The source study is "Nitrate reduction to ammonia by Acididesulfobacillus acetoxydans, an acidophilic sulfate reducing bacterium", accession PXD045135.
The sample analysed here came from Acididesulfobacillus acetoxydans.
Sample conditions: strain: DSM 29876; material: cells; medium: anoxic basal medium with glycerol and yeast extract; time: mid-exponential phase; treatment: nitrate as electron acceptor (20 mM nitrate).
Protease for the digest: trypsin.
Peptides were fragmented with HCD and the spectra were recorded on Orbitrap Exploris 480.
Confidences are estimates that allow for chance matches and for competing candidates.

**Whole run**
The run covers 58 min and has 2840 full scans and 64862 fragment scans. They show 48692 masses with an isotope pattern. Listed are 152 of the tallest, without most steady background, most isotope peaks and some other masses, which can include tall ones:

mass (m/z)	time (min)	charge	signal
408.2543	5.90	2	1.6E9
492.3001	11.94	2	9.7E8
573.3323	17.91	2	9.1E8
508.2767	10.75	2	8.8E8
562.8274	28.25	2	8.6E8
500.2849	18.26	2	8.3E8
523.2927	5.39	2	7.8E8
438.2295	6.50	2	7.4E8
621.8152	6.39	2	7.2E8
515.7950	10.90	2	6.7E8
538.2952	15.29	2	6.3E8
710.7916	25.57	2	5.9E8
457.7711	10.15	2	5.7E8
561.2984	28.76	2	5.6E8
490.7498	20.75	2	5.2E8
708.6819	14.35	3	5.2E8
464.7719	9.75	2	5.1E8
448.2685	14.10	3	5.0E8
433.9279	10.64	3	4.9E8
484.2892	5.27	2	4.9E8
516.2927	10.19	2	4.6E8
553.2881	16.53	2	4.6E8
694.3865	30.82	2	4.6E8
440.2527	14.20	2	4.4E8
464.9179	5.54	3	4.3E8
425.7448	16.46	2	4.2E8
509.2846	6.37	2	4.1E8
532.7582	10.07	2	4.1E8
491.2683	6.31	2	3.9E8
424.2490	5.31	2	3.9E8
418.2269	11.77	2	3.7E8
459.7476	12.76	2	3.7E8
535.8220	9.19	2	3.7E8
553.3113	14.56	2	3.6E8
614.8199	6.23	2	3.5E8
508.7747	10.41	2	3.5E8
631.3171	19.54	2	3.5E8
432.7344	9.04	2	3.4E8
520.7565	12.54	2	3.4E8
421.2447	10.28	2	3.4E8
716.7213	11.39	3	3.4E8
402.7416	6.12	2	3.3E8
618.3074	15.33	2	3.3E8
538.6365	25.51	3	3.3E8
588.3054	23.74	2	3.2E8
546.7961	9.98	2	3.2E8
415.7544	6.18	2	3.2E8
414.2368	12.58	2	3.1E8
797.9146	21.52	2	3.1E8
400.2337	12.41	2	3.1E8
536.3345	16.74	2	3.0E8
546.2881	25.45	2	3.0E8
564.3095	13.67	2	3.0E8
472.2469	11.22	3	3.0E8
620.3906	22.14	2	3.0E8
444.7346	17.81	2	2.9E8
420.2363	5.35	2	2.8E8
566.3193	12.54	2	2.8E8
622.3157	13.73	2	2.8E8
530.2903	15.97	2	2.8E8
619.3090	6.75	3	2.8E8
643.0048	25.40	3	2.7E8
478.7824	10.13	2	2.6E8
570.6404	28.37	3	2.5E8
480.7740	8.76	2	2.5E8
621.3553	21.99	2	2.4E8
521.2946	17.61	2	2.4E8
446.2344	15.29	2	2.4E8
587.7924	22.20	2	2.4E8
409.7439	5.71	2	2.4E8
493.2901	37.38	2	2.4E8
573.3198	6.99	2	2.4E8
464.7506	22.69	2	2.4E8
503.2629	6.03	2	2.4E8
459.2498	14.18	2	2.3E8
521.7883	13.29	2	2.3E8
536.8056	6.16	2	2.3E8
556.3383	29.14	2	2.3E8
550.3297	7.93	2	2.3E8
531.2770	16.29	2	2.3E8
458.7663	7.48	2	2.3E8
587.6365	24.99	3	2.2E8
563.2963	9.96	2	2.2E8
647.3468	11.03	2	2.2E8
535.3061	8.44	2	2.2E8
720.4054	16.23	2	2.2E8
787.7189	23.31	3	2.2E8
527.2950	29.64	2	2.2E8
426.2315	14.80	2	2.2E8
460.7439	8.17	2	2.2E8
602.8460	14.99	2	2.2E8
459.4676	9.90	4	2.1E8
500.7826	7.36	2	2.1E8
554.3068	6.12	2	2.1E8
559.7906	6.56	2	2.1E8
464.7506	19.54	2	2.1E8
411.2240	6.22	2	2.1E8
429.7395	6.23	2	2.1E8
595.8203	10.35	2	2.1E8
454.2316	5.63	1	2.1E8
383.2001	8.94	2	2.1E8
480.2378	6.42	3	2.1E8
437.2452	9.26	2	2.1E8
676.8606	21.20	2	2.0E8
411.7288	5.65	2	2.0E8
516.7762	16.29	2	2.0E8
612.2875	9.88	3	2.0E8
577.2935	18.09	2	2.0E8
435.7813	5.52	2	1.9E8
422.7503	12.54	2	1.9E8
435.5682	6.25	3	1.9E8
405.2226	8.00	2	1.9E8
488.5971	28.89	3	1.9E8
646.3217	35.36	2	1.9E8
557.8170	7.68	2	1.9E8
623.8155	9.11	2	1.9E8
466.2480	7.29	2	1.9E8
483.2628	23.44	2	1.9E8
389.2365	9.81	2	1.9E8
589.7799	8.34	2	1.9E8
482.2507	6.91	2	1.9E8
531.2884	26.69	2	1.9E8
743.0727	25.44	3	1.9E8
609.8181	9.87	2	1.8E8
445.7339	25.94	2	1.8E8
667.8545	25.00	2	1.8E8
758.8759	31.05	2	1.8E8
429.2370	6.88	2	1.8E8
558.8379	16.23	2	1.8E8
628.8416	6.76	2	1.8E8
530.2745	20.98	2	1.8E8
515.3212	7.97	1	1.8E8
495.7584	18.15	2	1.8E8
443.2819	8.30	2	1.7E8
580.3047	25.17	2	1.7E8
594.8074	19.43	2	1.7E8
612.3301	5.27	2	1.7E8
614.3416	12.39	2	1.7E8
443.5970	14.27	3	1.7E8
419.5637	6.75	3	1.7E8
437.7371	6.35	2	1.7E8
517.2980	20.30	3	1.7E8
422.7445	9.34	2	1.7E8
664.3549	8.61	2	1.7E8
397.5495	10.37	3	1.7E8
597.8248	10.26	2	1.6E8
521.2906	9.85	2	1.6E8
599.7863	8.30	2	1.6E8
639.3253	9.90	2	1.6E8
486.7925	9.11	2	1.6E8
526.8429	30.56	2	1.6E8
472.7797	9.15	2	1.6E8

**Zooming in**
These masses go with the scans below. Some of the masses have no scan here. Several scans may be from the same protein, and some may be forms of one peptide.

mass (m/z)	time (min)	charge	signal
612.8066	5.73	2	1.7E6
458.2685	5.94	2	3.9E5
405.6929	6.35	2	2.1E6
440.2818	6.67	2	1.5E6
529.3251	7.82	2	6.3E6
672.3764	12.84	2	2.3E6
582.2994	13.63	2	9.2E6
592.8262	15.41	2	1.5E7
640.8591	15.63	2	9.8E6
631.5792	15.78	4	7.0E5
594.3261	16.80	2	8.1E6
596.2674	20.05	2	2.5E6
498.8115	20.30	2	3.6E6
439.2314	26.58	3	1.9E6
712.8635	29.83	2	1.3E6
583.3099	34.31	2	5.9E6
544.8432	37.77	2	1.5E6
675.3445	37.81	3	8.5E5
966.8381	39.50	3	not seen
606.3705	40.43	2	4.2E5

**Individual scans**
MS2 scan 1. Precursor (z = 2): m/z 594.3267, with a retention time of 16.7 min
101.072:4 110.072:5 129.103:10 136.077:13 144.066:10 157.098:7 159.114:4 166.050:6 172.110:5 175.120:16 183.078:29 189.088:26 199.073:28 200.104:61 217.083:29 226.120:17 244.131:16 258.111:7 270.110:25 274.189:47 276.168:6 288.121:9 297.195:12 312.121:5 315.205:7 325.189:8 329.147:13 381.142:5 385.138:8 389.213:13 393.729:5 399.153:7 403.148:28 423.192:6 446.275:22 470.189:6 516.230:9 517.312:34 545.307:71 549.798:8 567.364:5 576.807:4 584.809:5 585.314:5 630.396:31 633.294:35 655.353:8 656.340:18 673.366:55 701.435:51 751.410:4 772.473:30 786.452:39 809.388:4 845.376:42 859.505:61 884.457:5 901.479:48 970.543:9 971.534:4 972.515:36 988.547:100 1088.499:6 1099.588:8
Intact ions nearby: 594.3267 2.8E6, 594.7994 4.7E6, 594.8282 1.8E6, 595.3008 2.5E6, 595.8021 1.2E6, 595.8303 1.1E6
Rank 1: AQESAALAGITR
Confidence: very strong, 99%
Protein: BREX system P-loop protein BrxC (DEACI_0022, A0A8S0WR72)
Peak labels: imm Q at 101.07, a2+ at 172.11, y1+ at 175.12, b2-NH3+ at 183.08, int(ES-CO) at 189.09, int(ES-H2O) at 199.07, b2+ at 200.10, int(ES) at 217.08, int(QE) at 258.11, int(ESA-H2O) at 270.11, y2+ at 276.17, int(ESA) at 288.12, b3-NH3+ at 312.12, b3+ at 329.15, b4-NH3+ at 399.15, y4+ at 446.28, b5-NH3+ at 470.19, y5+ at 517.31, y11-H2O++ at 549.80, y6+ at 630.40, y7+ at 701.44, y8+ at 772.47, y9+ at 859.51, y10-H2O+ at 970.54, y10+ at 988.55, y11-NH3+ at 1099.59

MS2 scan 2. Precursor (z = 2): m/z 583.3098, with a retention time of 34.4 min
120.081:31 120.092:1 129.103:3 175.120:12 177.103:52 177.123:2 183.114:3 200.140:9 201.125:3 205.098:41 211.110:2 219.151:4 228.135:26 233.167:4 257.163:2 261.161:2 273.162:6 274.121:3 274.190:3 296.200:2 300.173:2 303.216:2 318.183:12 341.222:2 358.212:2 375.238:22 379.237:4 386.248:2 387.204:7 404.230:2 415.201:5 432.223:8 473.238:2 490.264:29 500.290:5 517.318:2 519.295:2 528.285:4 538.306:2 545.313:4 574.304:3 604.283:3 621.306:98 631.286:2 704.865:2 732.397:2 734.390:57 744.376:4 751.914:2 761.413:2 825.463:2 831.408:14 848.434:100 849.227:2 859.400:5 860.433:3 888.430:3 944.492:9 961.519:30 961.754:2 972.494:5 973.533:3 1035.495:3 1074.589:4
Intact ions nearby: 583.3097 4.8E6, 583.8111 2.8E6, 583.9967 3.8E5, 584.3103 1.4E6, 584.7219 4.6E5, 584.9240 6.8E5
Rank 1: GFLNIMDTVR
Confidence: very strong, 99%
Protein: NAD dependent epimerase/dehydratase family (DEACI_1122, A0A8S0W7B4)
Peak labels: imm F at 120.08, y1+ at 175.12, a2+ at 177.10, int(TV-H2O) at 183.11, int(LN-CO) at 200.14, int(TV) at 201.13, b2+ at 205.10, int(LN) at 228.14, int(FL-CO) at 233.17, y2-NH3+ at 257.16, int(FL) at 261.16, y2+ at 274.19, b3-H2O+ at 300.17, b3+ at 318.18, int(LNI) at 341.22, y3-NH3+ at 358.21, y3+ at 375.24, a4+ at 404.23, b4-NH3+ at 415.20, b4+ at 432.22, y4-NH3+ at 473.24, y4+ at 490.26, a5+ at 517.32, b5-NH3+ at 528.29, b5+ at 545.31, p-H2O++ at 574.30, y5-NH3+ at 604.28, y5+ at 621.31, y6+ at 734.39, y7-NH3+ at 831.41, y7+ at 848.43, y8-NH3+ at 944.49, y8+ at 961.52

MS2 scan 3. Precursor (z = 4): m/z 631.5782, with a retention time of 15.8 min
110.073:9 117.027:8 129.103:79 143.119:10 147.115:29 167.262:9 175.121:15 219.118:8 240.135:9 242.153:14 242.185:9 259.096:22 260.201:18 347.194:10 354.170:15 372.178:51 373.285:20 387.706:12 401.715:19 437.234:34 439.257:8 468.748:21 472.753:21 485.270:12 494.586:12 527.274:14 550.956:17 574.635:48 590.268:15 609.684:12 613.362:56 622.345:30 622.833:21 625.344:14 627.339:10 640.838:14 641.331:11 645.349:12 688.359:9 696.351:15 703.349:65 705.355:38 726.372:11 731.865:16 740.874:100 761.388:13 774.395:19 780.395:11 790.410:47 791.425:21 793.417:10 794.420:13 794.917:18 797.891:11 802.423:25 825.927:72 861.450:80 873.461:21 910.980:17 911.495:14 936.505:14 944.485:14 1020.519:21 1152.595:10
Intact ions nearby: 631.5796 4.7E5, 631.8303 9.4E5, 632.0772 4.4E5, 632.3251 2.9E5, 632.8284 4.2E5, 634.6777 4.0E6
Rank 1: none found

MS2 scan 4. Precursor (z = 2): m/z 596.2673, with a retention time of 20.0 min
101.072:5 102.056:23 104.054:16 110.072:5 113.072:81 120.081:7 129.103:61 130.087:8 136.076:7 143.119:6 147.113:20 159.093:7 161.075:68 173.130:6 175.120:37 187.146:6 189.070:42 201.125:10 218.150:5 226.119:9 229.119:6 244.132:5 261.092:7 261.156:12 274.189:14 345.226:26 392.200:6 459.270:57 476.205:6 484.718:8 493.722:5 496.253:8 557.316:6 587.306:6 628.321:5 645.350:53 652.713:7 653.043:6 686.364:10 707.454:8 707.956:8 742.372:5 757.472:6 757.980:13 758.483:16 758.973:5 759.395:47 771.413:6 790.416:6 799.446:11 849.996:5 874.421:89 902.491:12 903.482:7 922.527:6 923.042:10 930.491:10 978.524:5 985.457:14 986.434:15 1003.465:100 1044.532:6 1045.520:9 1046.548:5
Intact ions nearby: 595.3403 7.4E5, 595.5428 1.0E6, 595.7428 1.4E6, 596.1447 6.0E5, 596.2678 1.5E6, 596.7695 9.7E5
Rank 1: GMEDNWNAVR
Confidence: very strong, 99%
Protein: BREX system P-loop protein BrxC (DEACI_0022, A0A8S0WR72)
Peak labels: imm E at 102.06, imm M at 104.05, imm W at 159.09, a2+ at 161.08, y1+ at 175.12, b2+ at 189.07, int(ME) at 261.09, y2+ at 274.19, y3+ at 345.23, y4+ at 459.27, y8-NH3++ at 493.72, y5-NH3+ at 628.32, y5+ at 645.35, y6-NH3+ at 742.37, y6+ at 759.40, y7+ at 874.42, y8-H2O+ at 985.46, y8-NH3+ at 986.43, y8+ at 1003.47

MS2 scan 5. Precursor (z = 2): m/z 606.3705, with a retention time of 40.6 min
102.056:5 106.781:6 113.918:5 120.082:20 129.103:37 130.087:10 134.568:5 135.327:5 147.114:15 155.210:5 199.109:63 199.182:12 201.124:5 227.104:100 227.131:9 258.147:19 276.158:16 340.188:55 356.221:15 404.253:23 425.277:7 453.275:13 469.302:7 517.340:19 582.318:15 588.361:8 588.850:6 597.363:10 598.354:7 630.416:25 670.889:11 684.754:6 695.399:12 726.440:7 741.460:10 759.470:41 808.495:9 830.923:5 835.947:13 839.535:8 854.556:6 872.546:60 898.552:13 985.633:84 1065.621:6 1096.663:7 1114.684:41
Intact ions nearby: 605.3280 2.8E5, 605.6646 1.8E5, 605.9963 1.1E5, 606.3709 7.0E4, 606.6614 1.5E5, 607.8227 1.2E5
Rank 1: GPAEVKLLAVSK
Confidence: moderate, 75%
Other candidates: PGAEVKLLAVSK - very weak, 10%
Protein: Pyridoxal phosphate homeostasis protein (DEACI_0174, A0A8S0VYB7), if the peptide is right
Peak labels under the best match: imm E at 102.06, y1-H2O+ at 129.10, y1-NH3+ at 130.09, y1+ at 147.11, y4+ at 404.25, y5+ at 517.34, b6+ at 582.32, p-H2O++ at 597.36, y6+ at 630.42, b7+ at 695.40, b8+ at 808.50, b11+ at 1065.62

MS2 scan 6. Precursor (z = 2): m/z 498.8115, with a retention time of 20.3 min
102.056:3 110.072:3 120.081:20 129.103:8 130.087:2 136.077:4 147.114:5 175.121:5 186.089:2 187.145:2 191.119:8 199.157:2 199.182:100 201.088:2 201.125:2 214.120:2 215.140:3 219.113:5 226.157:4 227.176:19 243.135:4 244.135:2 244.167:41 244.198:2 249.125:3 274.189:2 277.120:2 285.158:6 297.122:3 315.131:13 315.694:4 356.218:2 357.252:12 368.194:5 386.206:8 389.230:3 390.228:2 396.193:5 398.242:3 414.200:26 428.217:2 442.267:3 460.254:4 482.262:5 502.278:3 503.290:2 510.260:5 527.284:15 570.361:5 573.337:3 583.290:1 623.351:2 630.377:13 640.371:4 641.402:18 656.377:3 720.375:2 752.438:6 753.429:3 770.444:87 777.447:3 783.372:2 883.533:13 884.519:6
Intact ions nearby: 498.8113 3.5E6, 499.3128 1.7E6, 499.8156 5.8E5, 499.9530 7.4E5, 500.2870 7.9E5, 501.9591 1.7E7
Rank 1: LIEANVLPK
Confidence: very strong, 99%
Protein: NAD dependent epimerase/dehydratase family (DEACI_1122, A0A8S0W7B4)
Peak labels: imm E at 102.06, y1-H2O+ at 129.10, y1-NH3+ at 130.09, y1+ at 147.11, int(AN) at 186.09, a2+ at 199.18, int(EA) at 201.09, int(NV) at 214.12, int(IE-CO) at 215.14, y2-H2O+ at 226.16, b2+ at 227.18, int(IE) at 243.14, y2+ at 244.17, int(ANV) at 285.16, int(EAN-H2O) at 297.12, int(EAN) at 315.13, b3+ at 356.22, y3+ at 357.25, int(ANVL) at 398.24, int(EANV) at 414.20, int(IEAN) at 428.22, y8++ at 442.27, y5+ at 570.36, b6-NH3+ at 623.35, b6+ at 640.37, y6+ at 641.40, y7-H2O+ at 752.44, y7-NH3+ at 753.43, y7+ at 770.44, y8+ at 883.53

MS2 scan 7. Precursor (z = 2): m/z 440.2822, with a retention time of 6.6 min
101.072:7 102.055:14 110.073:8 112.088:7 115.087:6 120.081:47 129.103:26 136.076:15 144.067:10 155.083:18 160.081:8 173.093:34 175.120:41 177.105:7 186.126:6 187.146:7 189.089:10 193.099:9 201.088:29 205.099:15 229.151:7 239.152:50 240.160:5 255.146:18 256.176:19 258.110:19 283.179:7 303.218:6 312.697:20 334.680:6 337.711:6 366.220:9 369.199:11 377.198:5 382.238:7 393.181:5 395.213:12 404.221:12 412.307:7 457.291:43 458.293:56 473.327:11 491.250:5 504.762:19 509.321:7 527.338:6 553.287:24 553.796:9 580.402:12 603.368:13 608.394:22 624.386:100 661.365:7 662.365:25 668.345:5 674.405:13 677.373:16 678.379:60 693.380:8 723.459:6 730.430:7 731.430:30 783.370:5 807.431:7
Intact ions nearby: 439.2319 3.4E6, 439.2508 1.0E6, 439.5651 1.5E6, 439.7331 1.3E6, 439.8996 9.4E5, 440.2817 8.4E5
Rank 1: VRPGVVPR
Confidence: very strong, 98%
Protein: Pyridoxal phosphate homeostasis protein (DEACI_0174, A0A8S0VYB7)
Peak labels: imm R-NH3 at 112.09, y1+ at 175.12, b2-NH3+ at 239.15, y2-NH3+ at 255.15, b2+ at 256.18, y6++ at 312.70, y7-NH3++ at 382.24, b5+ at 509.32, y5+ at 527.34, b6+ at 608.39, y6+ at 624.39

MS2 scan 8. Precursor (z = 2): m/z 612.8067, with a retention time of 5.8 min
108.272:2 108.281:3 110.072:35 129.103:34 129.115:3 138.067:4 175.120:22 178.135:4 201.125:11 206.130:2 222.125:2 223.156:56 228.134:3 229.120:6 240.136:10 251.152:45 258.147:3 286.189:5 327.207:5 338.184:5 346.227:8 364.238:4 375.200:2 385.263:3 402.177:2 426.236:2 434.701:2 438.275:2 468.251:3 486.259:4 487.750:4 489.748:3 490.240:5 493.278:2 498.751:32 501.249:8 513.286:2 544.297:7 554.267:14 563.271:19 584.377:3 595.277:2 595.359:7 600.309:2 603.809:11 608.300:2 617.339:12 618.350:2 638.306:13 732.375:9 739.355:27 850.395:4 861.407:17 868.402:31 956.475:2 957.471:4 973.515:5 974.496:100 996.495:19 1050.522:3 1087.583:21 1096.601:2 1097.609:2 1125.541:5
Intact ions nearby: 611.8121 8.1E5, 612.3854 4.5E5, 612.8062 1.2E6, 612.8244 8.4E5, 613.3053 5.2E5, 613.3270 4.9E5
Rank 1: VEKETHYYR
Confidence: very strong, 99%
Protein: NAD dependent epimerase/dehydratase family (DEACI_1122, A0A8S0W7B4)
Peak labels: imm H at 110.07, imm R at 129.12, y1+ at 175.12, a2+ at 201.13, b2+ at 229.12, int(EK-H2O) at 240.14, int(EK) at 258.15, y2+ at 338.18, int(THY) at 402.18, y6++ at 434.70, b4-H2O+ at 468.25, b4+ at 486.26, y7-H2O++ at 489.75, y7-NH3++ at 490.24, y7++ at 498.75, y3+ at 501.25, y8-H2O++ at 554.27, y8++ at 563.27, p-H2O++ at 603.81, y4+ at 638.31, y5+ at 739.36, y6-H2O+ at 850.40, y6+ at 868.40, y7+ at 996.50, y8+ at 1125.54
Likely interfering peptide: HILENNKAER, charge 2, m/z 612.33; its peaks: b2+ at 251.15, b3+ at 364.24, y3+ at 375.20, b4+ at 493.28, y5+ at 617.34, y8+ at 973.52

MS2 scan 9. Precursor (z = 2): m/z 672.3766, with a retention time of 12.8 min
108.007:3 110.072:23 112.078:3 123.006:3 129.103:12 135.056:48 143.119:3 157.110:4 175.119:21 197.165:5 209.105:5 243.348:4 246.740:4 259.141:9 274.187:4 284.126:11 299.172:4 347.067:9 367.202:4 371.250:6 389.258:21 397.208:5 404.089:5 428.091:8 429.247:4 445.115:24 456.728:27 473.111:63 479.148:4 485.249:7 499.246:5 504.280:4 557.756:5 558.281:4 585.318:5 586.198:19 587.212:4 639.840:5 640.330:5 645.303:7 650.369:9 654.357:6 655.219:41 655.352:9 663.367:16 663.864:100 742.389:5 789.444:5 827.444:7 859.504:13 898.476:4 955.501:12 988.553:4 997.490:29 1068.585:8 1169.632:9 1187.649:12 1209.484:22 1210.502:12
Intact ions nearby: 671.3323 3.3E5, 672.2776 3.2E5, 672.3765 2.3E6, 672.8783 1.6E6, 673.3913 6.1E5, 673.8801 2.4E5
Relative to scan 1, the neutral mass is about 156.10 Da heavier. Shared peaks include scan 1's y1+, y9+ and y10+. Moved by the same mass: that scan's b3+ to 485.25 (b4+ here).
Rank 1: RAQESAALAGITR
Confidence: very strong, 99%
Protein: BREX system P-loop protein BrxC (DEACI_0022, A0A8S0WR72)
Peak labels: y1-H2O+ at 157.11, y1+ at 175.12, y2-NH3+ at 259.14, y3+ at 389.26, y4-NH3+ at 429.25, b4+ at 485.25, b12++ at 585.32, p-H2O++ at 663.37, p-NH3++ at 663.86, b8+ at 827.44, y9+ at 859.50, b9+ at 898.48, b10+ at 955.50, y10+ at 988.55, b11+ at 1068.59, b12+ at 1169.63, y12+ at 1187.65

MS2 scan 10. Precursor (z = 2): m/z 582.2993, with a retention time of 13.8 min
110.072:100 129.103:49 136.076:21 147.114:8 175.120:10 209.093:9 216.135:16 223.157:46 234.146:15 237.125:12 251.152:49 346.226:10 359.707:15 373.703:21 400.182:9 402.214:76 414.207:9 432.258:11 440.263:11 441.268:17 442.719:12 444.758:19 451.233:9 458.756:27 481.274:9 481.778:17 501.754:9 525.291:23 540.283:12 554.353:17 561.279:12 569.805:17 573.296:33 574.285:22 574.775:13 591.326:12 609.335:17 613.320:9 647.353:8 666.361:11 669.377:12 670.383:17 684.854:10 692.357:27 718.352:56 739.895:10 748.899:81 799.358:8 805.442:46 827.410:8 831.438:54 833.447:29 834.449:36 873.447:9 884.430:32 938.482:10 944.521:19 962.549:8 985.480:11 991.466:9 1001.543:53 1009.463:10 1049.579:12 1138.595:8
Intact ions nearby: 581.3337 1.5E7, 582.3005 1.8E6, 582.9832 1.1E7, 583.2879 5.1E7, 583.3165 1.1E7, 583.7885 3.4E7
Rank 1: QPGSFYHLSK
Confidence: strong, 90%
Protein: NAD dependent epimerase/dehydratase family (DEACI_1122, A0A8S0W7B4)
Peak labels: imm H at 110.07, y1-H2O+ at 129.10, imm Y at 136.08, y1+ at 147.11, b2-NH3+ at 209.09, y2-H2O+ at 216.14, y2+ at 234.15, b7-H2O++ at 400.18, p-H2O++ at 573.30, y5+ at 647.35, b7-H2O+ at 799.36, y8+ at 938.48
Likely interfering peptide: HLLGTSHGLLGNDREK, charge 3, m/z 582.98; its peaks: b2+ at 251.15, y3+ at 432.26, b6+ at 609.34, y6+ at 718.35, y8+ at 944.52, y9+ at 1001.54, y10+ at 1138.60

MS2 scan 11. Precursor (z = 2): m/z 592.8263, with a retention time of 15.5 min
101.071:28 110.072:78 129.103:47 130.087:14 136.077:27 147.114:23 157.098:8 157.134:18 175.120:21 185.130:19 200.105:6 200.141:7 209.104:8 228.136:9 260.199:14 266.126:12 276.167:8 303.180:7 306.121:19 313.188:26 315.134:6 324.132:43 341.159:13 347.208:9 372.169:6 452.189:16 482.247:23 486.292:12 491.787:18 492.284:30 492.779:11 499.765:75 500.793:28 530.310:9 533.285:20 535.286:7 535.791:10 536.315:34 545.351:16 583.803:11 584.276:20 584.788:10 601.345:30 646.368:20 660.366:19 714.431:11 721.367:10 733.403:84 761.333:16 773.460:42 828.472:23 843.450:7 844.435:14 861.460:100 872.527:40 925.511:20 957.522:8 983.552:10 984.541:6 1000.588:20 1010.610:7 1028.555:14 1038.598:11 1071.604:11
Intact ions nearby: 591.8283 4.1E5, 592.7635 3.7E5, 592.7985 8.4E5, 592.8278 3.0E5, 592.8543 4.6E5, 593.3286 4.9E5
Rank 1: GVAENLAQVQR
Confidence: strong, 90%
Protein: Pyridoxal phosphate homeostasis protein (DEACI_0174, A0A8S0VYB7)
Peak labels: imm Q at 101.07, a2+ at 129.10, b2+ at 157.10, y1+ at 175.12, a3+ at 200.14, b3+ at 228.14, y2+ at 303.18, y4+ at 530.31, y5+ at 601.35, y6+ at 714.43, y7+ at 828.47, y8+ at 957.52, y9+ at 1028.56
Likely interfering peptide: DAHQSLWATR, charge 2, m/z 592.80; its peaks: y2+ at 276.17, b3+ at 324.13, y3+ at 347.21, b4+ at 452.19, y4+ at 533.29, y5+ at 646.37, y6+ at 733.40, y7+ at 861.46

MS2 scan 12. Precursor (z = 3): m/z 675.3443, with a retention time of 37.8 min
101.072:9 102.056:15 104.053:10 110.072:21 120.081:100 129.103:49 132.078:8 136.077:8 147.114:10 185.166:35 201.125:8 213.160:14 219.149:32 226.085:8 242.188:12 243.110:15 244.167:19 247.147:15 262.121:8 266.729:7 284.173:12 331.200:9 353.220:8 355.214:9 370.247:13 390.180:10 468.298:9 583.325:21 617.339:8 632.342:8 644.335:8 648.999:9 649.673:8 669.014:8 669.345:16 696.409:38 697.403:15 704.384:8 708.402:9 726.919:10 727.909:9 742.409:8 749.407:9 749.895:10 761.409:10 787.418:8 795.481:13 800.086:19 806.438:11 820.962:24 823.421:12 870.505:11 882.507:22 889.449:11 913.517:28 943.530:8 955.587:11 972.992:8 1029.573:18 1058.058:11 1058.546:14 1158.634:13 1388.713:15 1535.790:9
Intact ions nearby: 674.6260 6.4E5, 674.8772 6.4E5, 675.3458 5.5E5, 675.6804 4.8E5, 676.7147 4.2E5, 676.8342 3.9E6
Rank 1: VFNQFTEEFSVLDLAHK
Confidence: very strong, 99%
Protein: NAD dependent epimerase/dehydratase family (DEACI_1122, A0A8S0W7B4)
Peak labels: imm Q at 101.07, imm E at 102.06, imm H at 110.07, imm F at 120.08, y1-H2O+ at 129.10, y1+ at 147.11, int(VL-CO) at 185.17, int(VL) at 213.16, a2+ at 219.15, int(NQ) at 243.11, b2+ at 247.15, int(FN) at 262.12, y2+ at 284.17, y3+ at 355.21, int(FNQ) at 390.18, y4+ at 468.30, y5+ at 583.33, y11++ at 644.34, p-H2O+++ at 669.35, y6+ at 696.41, y7+ at 795.48, y14-H2O++ at 823.42, y8+ at 882.51, y15++ at 889.45, y9+ at 1029.57, y10+ at 1158.63, y12+ at 1388.71, y13+ at 1535.79

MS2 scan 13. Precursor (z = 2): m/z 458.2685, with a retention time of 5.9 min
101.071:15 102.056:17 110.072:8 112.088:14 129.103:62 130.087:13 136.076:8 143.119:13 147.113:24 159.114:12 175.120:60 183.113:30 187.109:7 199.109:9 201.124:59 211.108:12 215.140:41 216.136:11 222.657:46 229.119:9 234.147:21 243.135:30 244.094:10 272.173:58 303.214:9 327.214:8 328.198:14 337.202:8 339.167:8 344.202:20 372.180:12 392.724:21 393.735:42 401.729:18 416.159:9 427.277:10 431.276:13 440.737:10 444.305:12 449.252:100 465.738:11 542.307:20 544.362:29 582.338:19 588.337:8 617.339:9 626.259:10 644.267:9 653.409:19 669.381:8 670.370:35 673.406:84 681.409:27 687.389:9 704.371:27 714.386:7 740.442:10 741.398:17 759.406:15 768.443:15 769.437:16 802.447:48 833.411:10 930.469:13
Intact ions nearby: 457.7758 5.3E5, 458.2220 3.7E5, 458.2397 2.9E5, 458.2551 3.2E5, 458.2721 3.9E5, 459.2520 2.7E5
Rank 1: LEEIQKR
Confidence: very strong, 99%
Protein: BREX system P-loop protein BrxC (DEACI_0022, A0A8S0WR72)
Peak labels: imm Q at 101.07, imm E at 102.06, imm R-NH3 at 112.09, y1+ at 175.12, a2+ at 215.14, b2+ at 243.14, y2+ at 303.21, y5-H2O++ at 328.20, y5++ at 337.20, b3+ at 372.18, y6-H2O++ at 392.72, y6++ at 401.73, y3+ at 431.28, y4+ at 544.36, y5+ at 673.41, y6+ at 802.45

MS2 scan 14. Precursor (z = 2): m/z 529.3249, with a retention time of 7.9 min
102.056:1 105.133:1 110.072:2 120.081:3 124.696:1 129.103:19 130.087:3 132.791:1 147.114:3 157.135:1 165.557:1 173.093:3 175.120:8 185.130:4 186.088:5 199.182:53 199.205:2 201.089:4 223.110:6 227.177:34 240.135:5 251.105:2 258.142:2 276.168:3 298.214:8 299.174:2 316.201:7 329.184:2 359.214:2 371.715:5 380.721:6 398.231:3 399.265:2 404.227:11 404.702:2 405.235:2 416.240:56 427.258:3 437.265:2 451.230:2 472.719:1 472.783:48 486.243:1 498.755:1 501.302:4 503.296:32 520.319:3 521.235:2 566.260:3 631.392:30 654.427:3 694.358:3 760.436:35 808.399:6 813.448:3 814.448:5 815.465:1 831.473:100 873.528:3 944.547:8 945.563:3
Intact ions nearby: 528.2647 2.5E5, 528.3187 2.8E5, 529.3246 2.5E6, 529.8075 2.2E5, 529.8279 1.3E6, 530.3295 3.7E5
Rank 1: LLAEKVQTR
Confidence: very strong, 99%
Protein: Pyridoxal phosphate homeostasis protein (DEACI_0174, A0A8S0VYB7)
Peak labels: imm E at 102.06, int(LA-CO) at 157.14, int(AE-CO) at 173.09, y1+ at 175.12, int(LA) at 185.13, a2+ at 199.18, int(AE) at 201.09, b2+ at 227.18, y2+ at 276.17, b3+ at 298.21, y5++ at 316.20, int(AEK) at 329.18, y6-H2O++ at 371.72, y6++ at 380.72, a4+ at 399.27, y3+ at 404.23, y7++ at 416.24, b4+ at 427.26, y8++ at 472.78, y4+ at 503.30, p-H2O++ at 520.32, y5+ at 631.39, b6+ at 654.43, y6+ at 760.44, y7-NH3+ at 814.45, y7+ at 831.47

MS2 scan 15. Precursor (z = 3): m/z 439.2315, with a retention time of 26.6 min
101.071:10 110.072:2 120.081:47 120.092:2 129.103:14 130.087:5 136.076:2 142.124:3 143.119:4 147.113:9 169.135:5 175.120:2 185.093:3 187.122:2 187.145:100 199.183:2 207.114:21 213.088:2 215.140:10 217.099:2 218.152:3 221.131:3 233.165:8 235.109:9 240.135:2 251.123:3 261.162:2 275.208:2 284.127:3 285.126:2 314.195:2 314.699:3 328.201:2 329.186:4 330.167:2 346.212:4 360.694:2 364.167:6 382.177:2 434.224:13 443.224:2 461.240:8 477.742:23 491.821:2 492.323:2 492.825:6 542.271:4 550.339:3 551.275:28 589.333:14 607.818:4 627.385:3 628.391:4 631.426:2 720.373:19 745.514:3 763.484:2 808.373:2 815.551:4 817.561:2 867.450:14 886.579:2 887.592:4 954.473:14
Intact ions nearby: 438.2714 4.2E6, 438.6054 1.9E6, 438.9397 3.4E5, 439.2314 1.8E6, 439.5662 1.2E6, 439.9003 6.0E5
Rank 1: TLFSFMKDQAK
Confidence: very strong, 99%
Protein: BREX system P-loop protein BrxC (DEACI_0022, A0A8S0WR72)
Peak labels: imm Q at 101.07, imm F at 120.08, y1-H2O+ at 129.10, y1-NH3+ at 130.09, y1+ at 147.11, a2+ at 187.15, int(FS-CO) at 207.11, b2+ at 215.14, int(FS-H2O) at 217.10, y2+ at 218.15, int(LF-CO) at 233.17, int(FS) at 235.11, int(LF) at 261.16, y3-H2O+ at 328.20, y3-NH3+ at 329.19, y3+ at 346.21, y6++ at 360.69, int(FSF-H2O) at 364.17, int(FSF) at 382.18, y7++ at 434.22, y4-H2O+ at 443.22, y4+ at 461.24, y8++ at 477.74, y9-H2O++ at 542.27, y9++ at 551.28, y5+ at 589.33, y10++ at 607.82, y6+ at 720.37, y7+ at 867.45, y8+ at 954.47

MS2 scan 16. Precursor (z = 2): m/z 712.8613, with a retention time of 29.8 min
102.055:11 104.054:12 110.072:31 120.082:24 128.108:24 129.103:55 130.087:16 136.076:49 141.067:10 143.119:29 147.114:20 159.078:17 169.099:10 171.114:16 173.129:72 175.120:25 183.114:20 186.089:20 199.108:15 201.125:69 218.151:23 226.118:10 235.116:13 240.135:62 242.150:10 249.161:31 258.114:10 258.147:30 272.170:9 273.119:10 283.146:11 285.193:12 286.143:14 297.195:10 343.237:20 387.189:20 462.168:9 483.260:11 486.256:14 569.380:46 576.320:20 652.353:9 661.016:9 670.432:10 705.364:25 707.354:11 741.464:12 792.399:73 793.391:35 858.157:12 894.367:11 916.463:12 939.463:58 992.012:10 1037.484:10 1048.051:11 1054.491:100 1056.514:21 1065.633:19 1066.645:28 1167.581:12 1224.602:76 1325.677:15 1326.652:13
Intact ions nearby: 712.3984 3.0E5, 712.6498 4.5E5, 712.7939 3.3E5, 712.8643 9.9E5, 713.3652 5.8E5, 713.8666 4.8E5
Rank 1: VTGLDFSENMLAK
Confidence: very strong, 99%
Protein: Demethylmenaquinone methyltransferase (menG, A0A8S0XWG5)
Peak labels: imm E at 102.06, imm M at 104.05, imm F at 120.08, y1-H2O+ at 129.10, y1-NH3+ at 130.09, int(TG-H2O) at 141.07, int(GL-CO) at 143.12, y1+ at 147.11, int(TG) at 159.08, int(GL) at 171.11, a2+ at 173.13, b2-H2O+ at 183.11, b2+ at 201.13, y2+ at 218.15, b3-H2O+ at 240.14, b3+ at 258.15, int(GLD) at 286.14, int(TGLD) at 387.19, int(SENM) at 462.17, b5+ at 486.26, y5+ at 576.32, y6+ at 705.36, y7+ at 792.40, y8+ at 939.46, y9+ at 1054.49, y10+ at 1167.58, y11+ at 1224.60
Likely interfering peptide: ANSQPEASVLQMDKKTYAIAPHIPAGVATPAILR, charge 5, m/z 712.59; its peaks: y1+ at 175.12, b2+ at 186.09, b3+ at 273.12, y5+ at 569.38, y6+ at 670.43, y7+ at 741.46

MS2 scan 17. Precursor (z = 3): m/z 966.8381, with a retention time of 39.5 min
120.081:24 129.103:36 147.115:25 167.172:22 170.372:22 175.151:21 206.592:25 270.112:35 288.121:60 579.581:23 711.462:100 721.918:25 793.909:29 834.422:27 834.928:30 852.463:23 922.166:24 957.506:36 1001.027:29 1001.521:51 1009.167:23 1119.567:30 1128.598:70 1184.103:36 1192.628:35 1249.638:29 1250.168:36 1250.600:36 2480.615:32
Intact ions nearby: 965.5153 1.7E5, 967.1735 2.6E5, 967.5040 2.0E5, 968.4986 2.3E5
Rank 1: ATDLNQGVVYGLHTEETLMDPVLLNR
Confidence: strong, 90%
Protein: NAD dependent epimerase/dehydratase family (DEACI_1122, A0A8S0W7B4)
Peak labels: b3-H2O+ at 270.11, b3+ at 288.12, y6+ at 711.46, y14++ at 834.42, y14++ iso1 at 834.93, y8+ at 957.51, y17++ at 1001.03, y17++ iso1 at 1001.52, y20-H2O++ at 1119.57, y20++ at 1128.60, y21-NH3++ at 1184.10, y21++ at 1192.63, y22++ at 1249.64

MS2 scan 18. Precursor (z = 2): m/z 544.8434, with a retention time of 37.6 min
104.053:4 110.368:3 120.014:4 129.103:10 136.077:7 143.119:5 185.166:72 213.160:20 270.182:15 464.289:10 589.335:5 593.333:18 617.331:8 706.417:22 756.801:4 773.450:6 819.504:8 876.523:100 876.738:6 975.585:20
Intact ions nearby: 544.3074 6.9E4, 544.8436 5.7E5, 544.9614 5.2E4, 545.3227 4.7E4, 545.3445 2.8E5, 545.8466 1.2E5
Rank 1: IVGLIEGFLK
Confidence: very strong, 99%
Protein: BREX system P-loop protein BrxC (DEACI_0022, A0A8S0WR72)
Peak labels: y1-H2O+ at 129.10, a2+ at 185.17, b2+ at 213.16, b3+ at 270.18, y4+ at 464.29, y5+ at 593.33, y6+ at 706.42, y7+ at 819.50, y8+ at 876.52, y9+ at 975.59

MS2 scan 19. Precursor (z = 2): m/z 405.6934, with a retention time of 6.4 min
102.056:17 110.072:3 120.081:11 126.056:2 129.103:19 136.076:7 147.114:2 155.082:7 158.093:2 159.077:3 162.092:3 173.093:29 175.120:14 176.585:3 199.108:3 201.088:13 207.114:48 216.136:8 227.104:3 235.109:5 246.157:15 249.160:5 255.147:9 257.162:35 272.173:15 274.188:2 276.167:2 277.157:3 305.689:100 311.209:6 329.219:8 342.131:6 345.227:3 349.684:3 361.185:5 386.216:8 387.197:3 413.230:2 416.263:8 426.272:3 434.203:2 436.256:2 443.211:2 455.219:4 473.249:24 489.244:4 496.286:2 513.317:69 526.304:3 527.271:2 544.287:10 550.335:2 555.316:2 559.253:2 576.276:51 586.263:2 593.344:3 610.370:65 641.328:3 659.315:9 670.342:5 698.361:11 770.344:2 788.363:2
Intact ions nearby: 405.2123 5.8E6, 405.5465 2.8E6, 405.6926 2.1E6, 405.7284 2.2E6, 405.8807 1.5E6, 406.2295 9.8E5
Rank 1: SFSQDAR
Confidence: very strong, 99%
Protein: BREX system P-loop protein BrxC (DEACI_0022, A0A8S0WR72)
Peak labels: imm F at 120.08, y1-NH3+ at 158.09, y1+ at 175.12, a2+ at 207.11, b2+ at 235.11, y2+ at 246.16, y3+ at 361.19, y4+ at 489.24, y5-NH3+ at 559.25, y5+ at 576.28
Likely interfering peptide: AEPPAAVR, charge 2, m/z 405.73; its peaks: b2+ at 201.09, y2+ at 274.19, y3+ at 345.23, y4+ at 416.26, y5+ at 513.32, y6+ at 610.37

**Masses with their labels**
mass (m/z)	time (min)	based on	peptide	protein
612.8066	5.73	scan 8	VEKETHYYR	NAD dependent epimerase/dehydratase family (A0A8S0W7B4)
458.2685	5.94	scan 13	LEEIQKR	BREX system P-loop protein BrxC (A0A8S0WR72)
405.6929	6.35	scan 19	SFSQDAR	BREX system P-loop protein BrxC (A0A8S0WR72)
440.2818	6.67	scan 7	VRPGVVPR	Pyridoxal phosphate homeostasis protein (A0A8S0VYB7)
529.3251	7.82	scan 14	LLAEKVQTR	Pyridoxal phosphate homeostasis protein (A0A8S0VYB7)
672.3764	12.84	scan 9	RAQESAALAGITR	BREX system P-loop protein BrxC (A0A8S0WR72)
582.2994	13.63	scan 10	QPGSFYHLSK	NAD dependent epimerase/dehydratase family (A0A8S0W7B4)
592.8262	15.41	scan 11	GVAENLAQVQR	Pyridoxal phosphate homeostasis protein (A0A8S0VYB7)
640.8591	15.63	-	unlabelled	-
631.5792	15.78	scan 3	unlabelled	-
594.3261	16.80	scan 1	AQESAALAGITR	BREX system P-loop protein BrxC (A0A8S0WR72)
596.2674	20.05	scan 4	GMEDNWNAVR	BREX system P-loop protein BrxC (A0A8S0WR72)
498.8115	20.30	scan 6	LIEANVLPK	NAD dependent epimerase/dehydratase family (A0A8S0W7B4)
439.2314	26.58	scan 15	TLFSFMKDQAK	BREX system P-loop protein BrxC (A0A8S0WR72)
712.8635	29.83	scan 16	VTGLDFSENMLAK	menG
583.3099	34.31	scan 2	GFLNIMDTVR	NAD dependent epimerase/dehydratase family (A0A8S0W7B4)
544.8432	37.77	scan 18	IVGLIEGFLK	BREX system P-loop protein BrxC (A0A8S0WR72)
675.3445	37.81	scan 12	VFNQFTEEFSVLDLAHK	NAD dependent epimerase/dehydratase family (A0A8S0W7B4)
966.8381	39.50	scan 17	ATDLNQGVVYGLHTEETLMDPVLLNR	NAD dependent epimerase/dehydratase family (A0A8S0W7B4)
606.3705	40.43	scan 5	GPAEVKLLAVSK (uncertain)	Pyridoxal phosphate homeostasis protein (A0A8S0VYB7), if the peptide is right

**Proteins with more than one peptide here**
- Scans 1, 4, 9, 13, 15, 18 and 19: 7 peptides of BREX system P-loop protein BrxC (DEACI_0022, A0A8S0WR72). These scans cover residues 333-342, 392-402, 442-448, 557-563, 763-775 and 1348-1357 of its 1400 residues.
- Scans 2, 6, 8, 10, 12 and 17: 6 peptides of NAD dependent epimerase/dehydratase family (DEACI_1122, A0A8S0W7B4). These scans cover residues 176-185, 203-228, 263-272, 289-305, 327-335 and 370-378 of its 382 residues.
- Scans 7, 11 and 14: 3 peptides of Pyridoxal phosphate homeostasis protein (DEACI_0174, A0A8S0VYB7). These scans cover residues 2-12 and 180-196 of its 228 residues. Scan 5 may belong here too.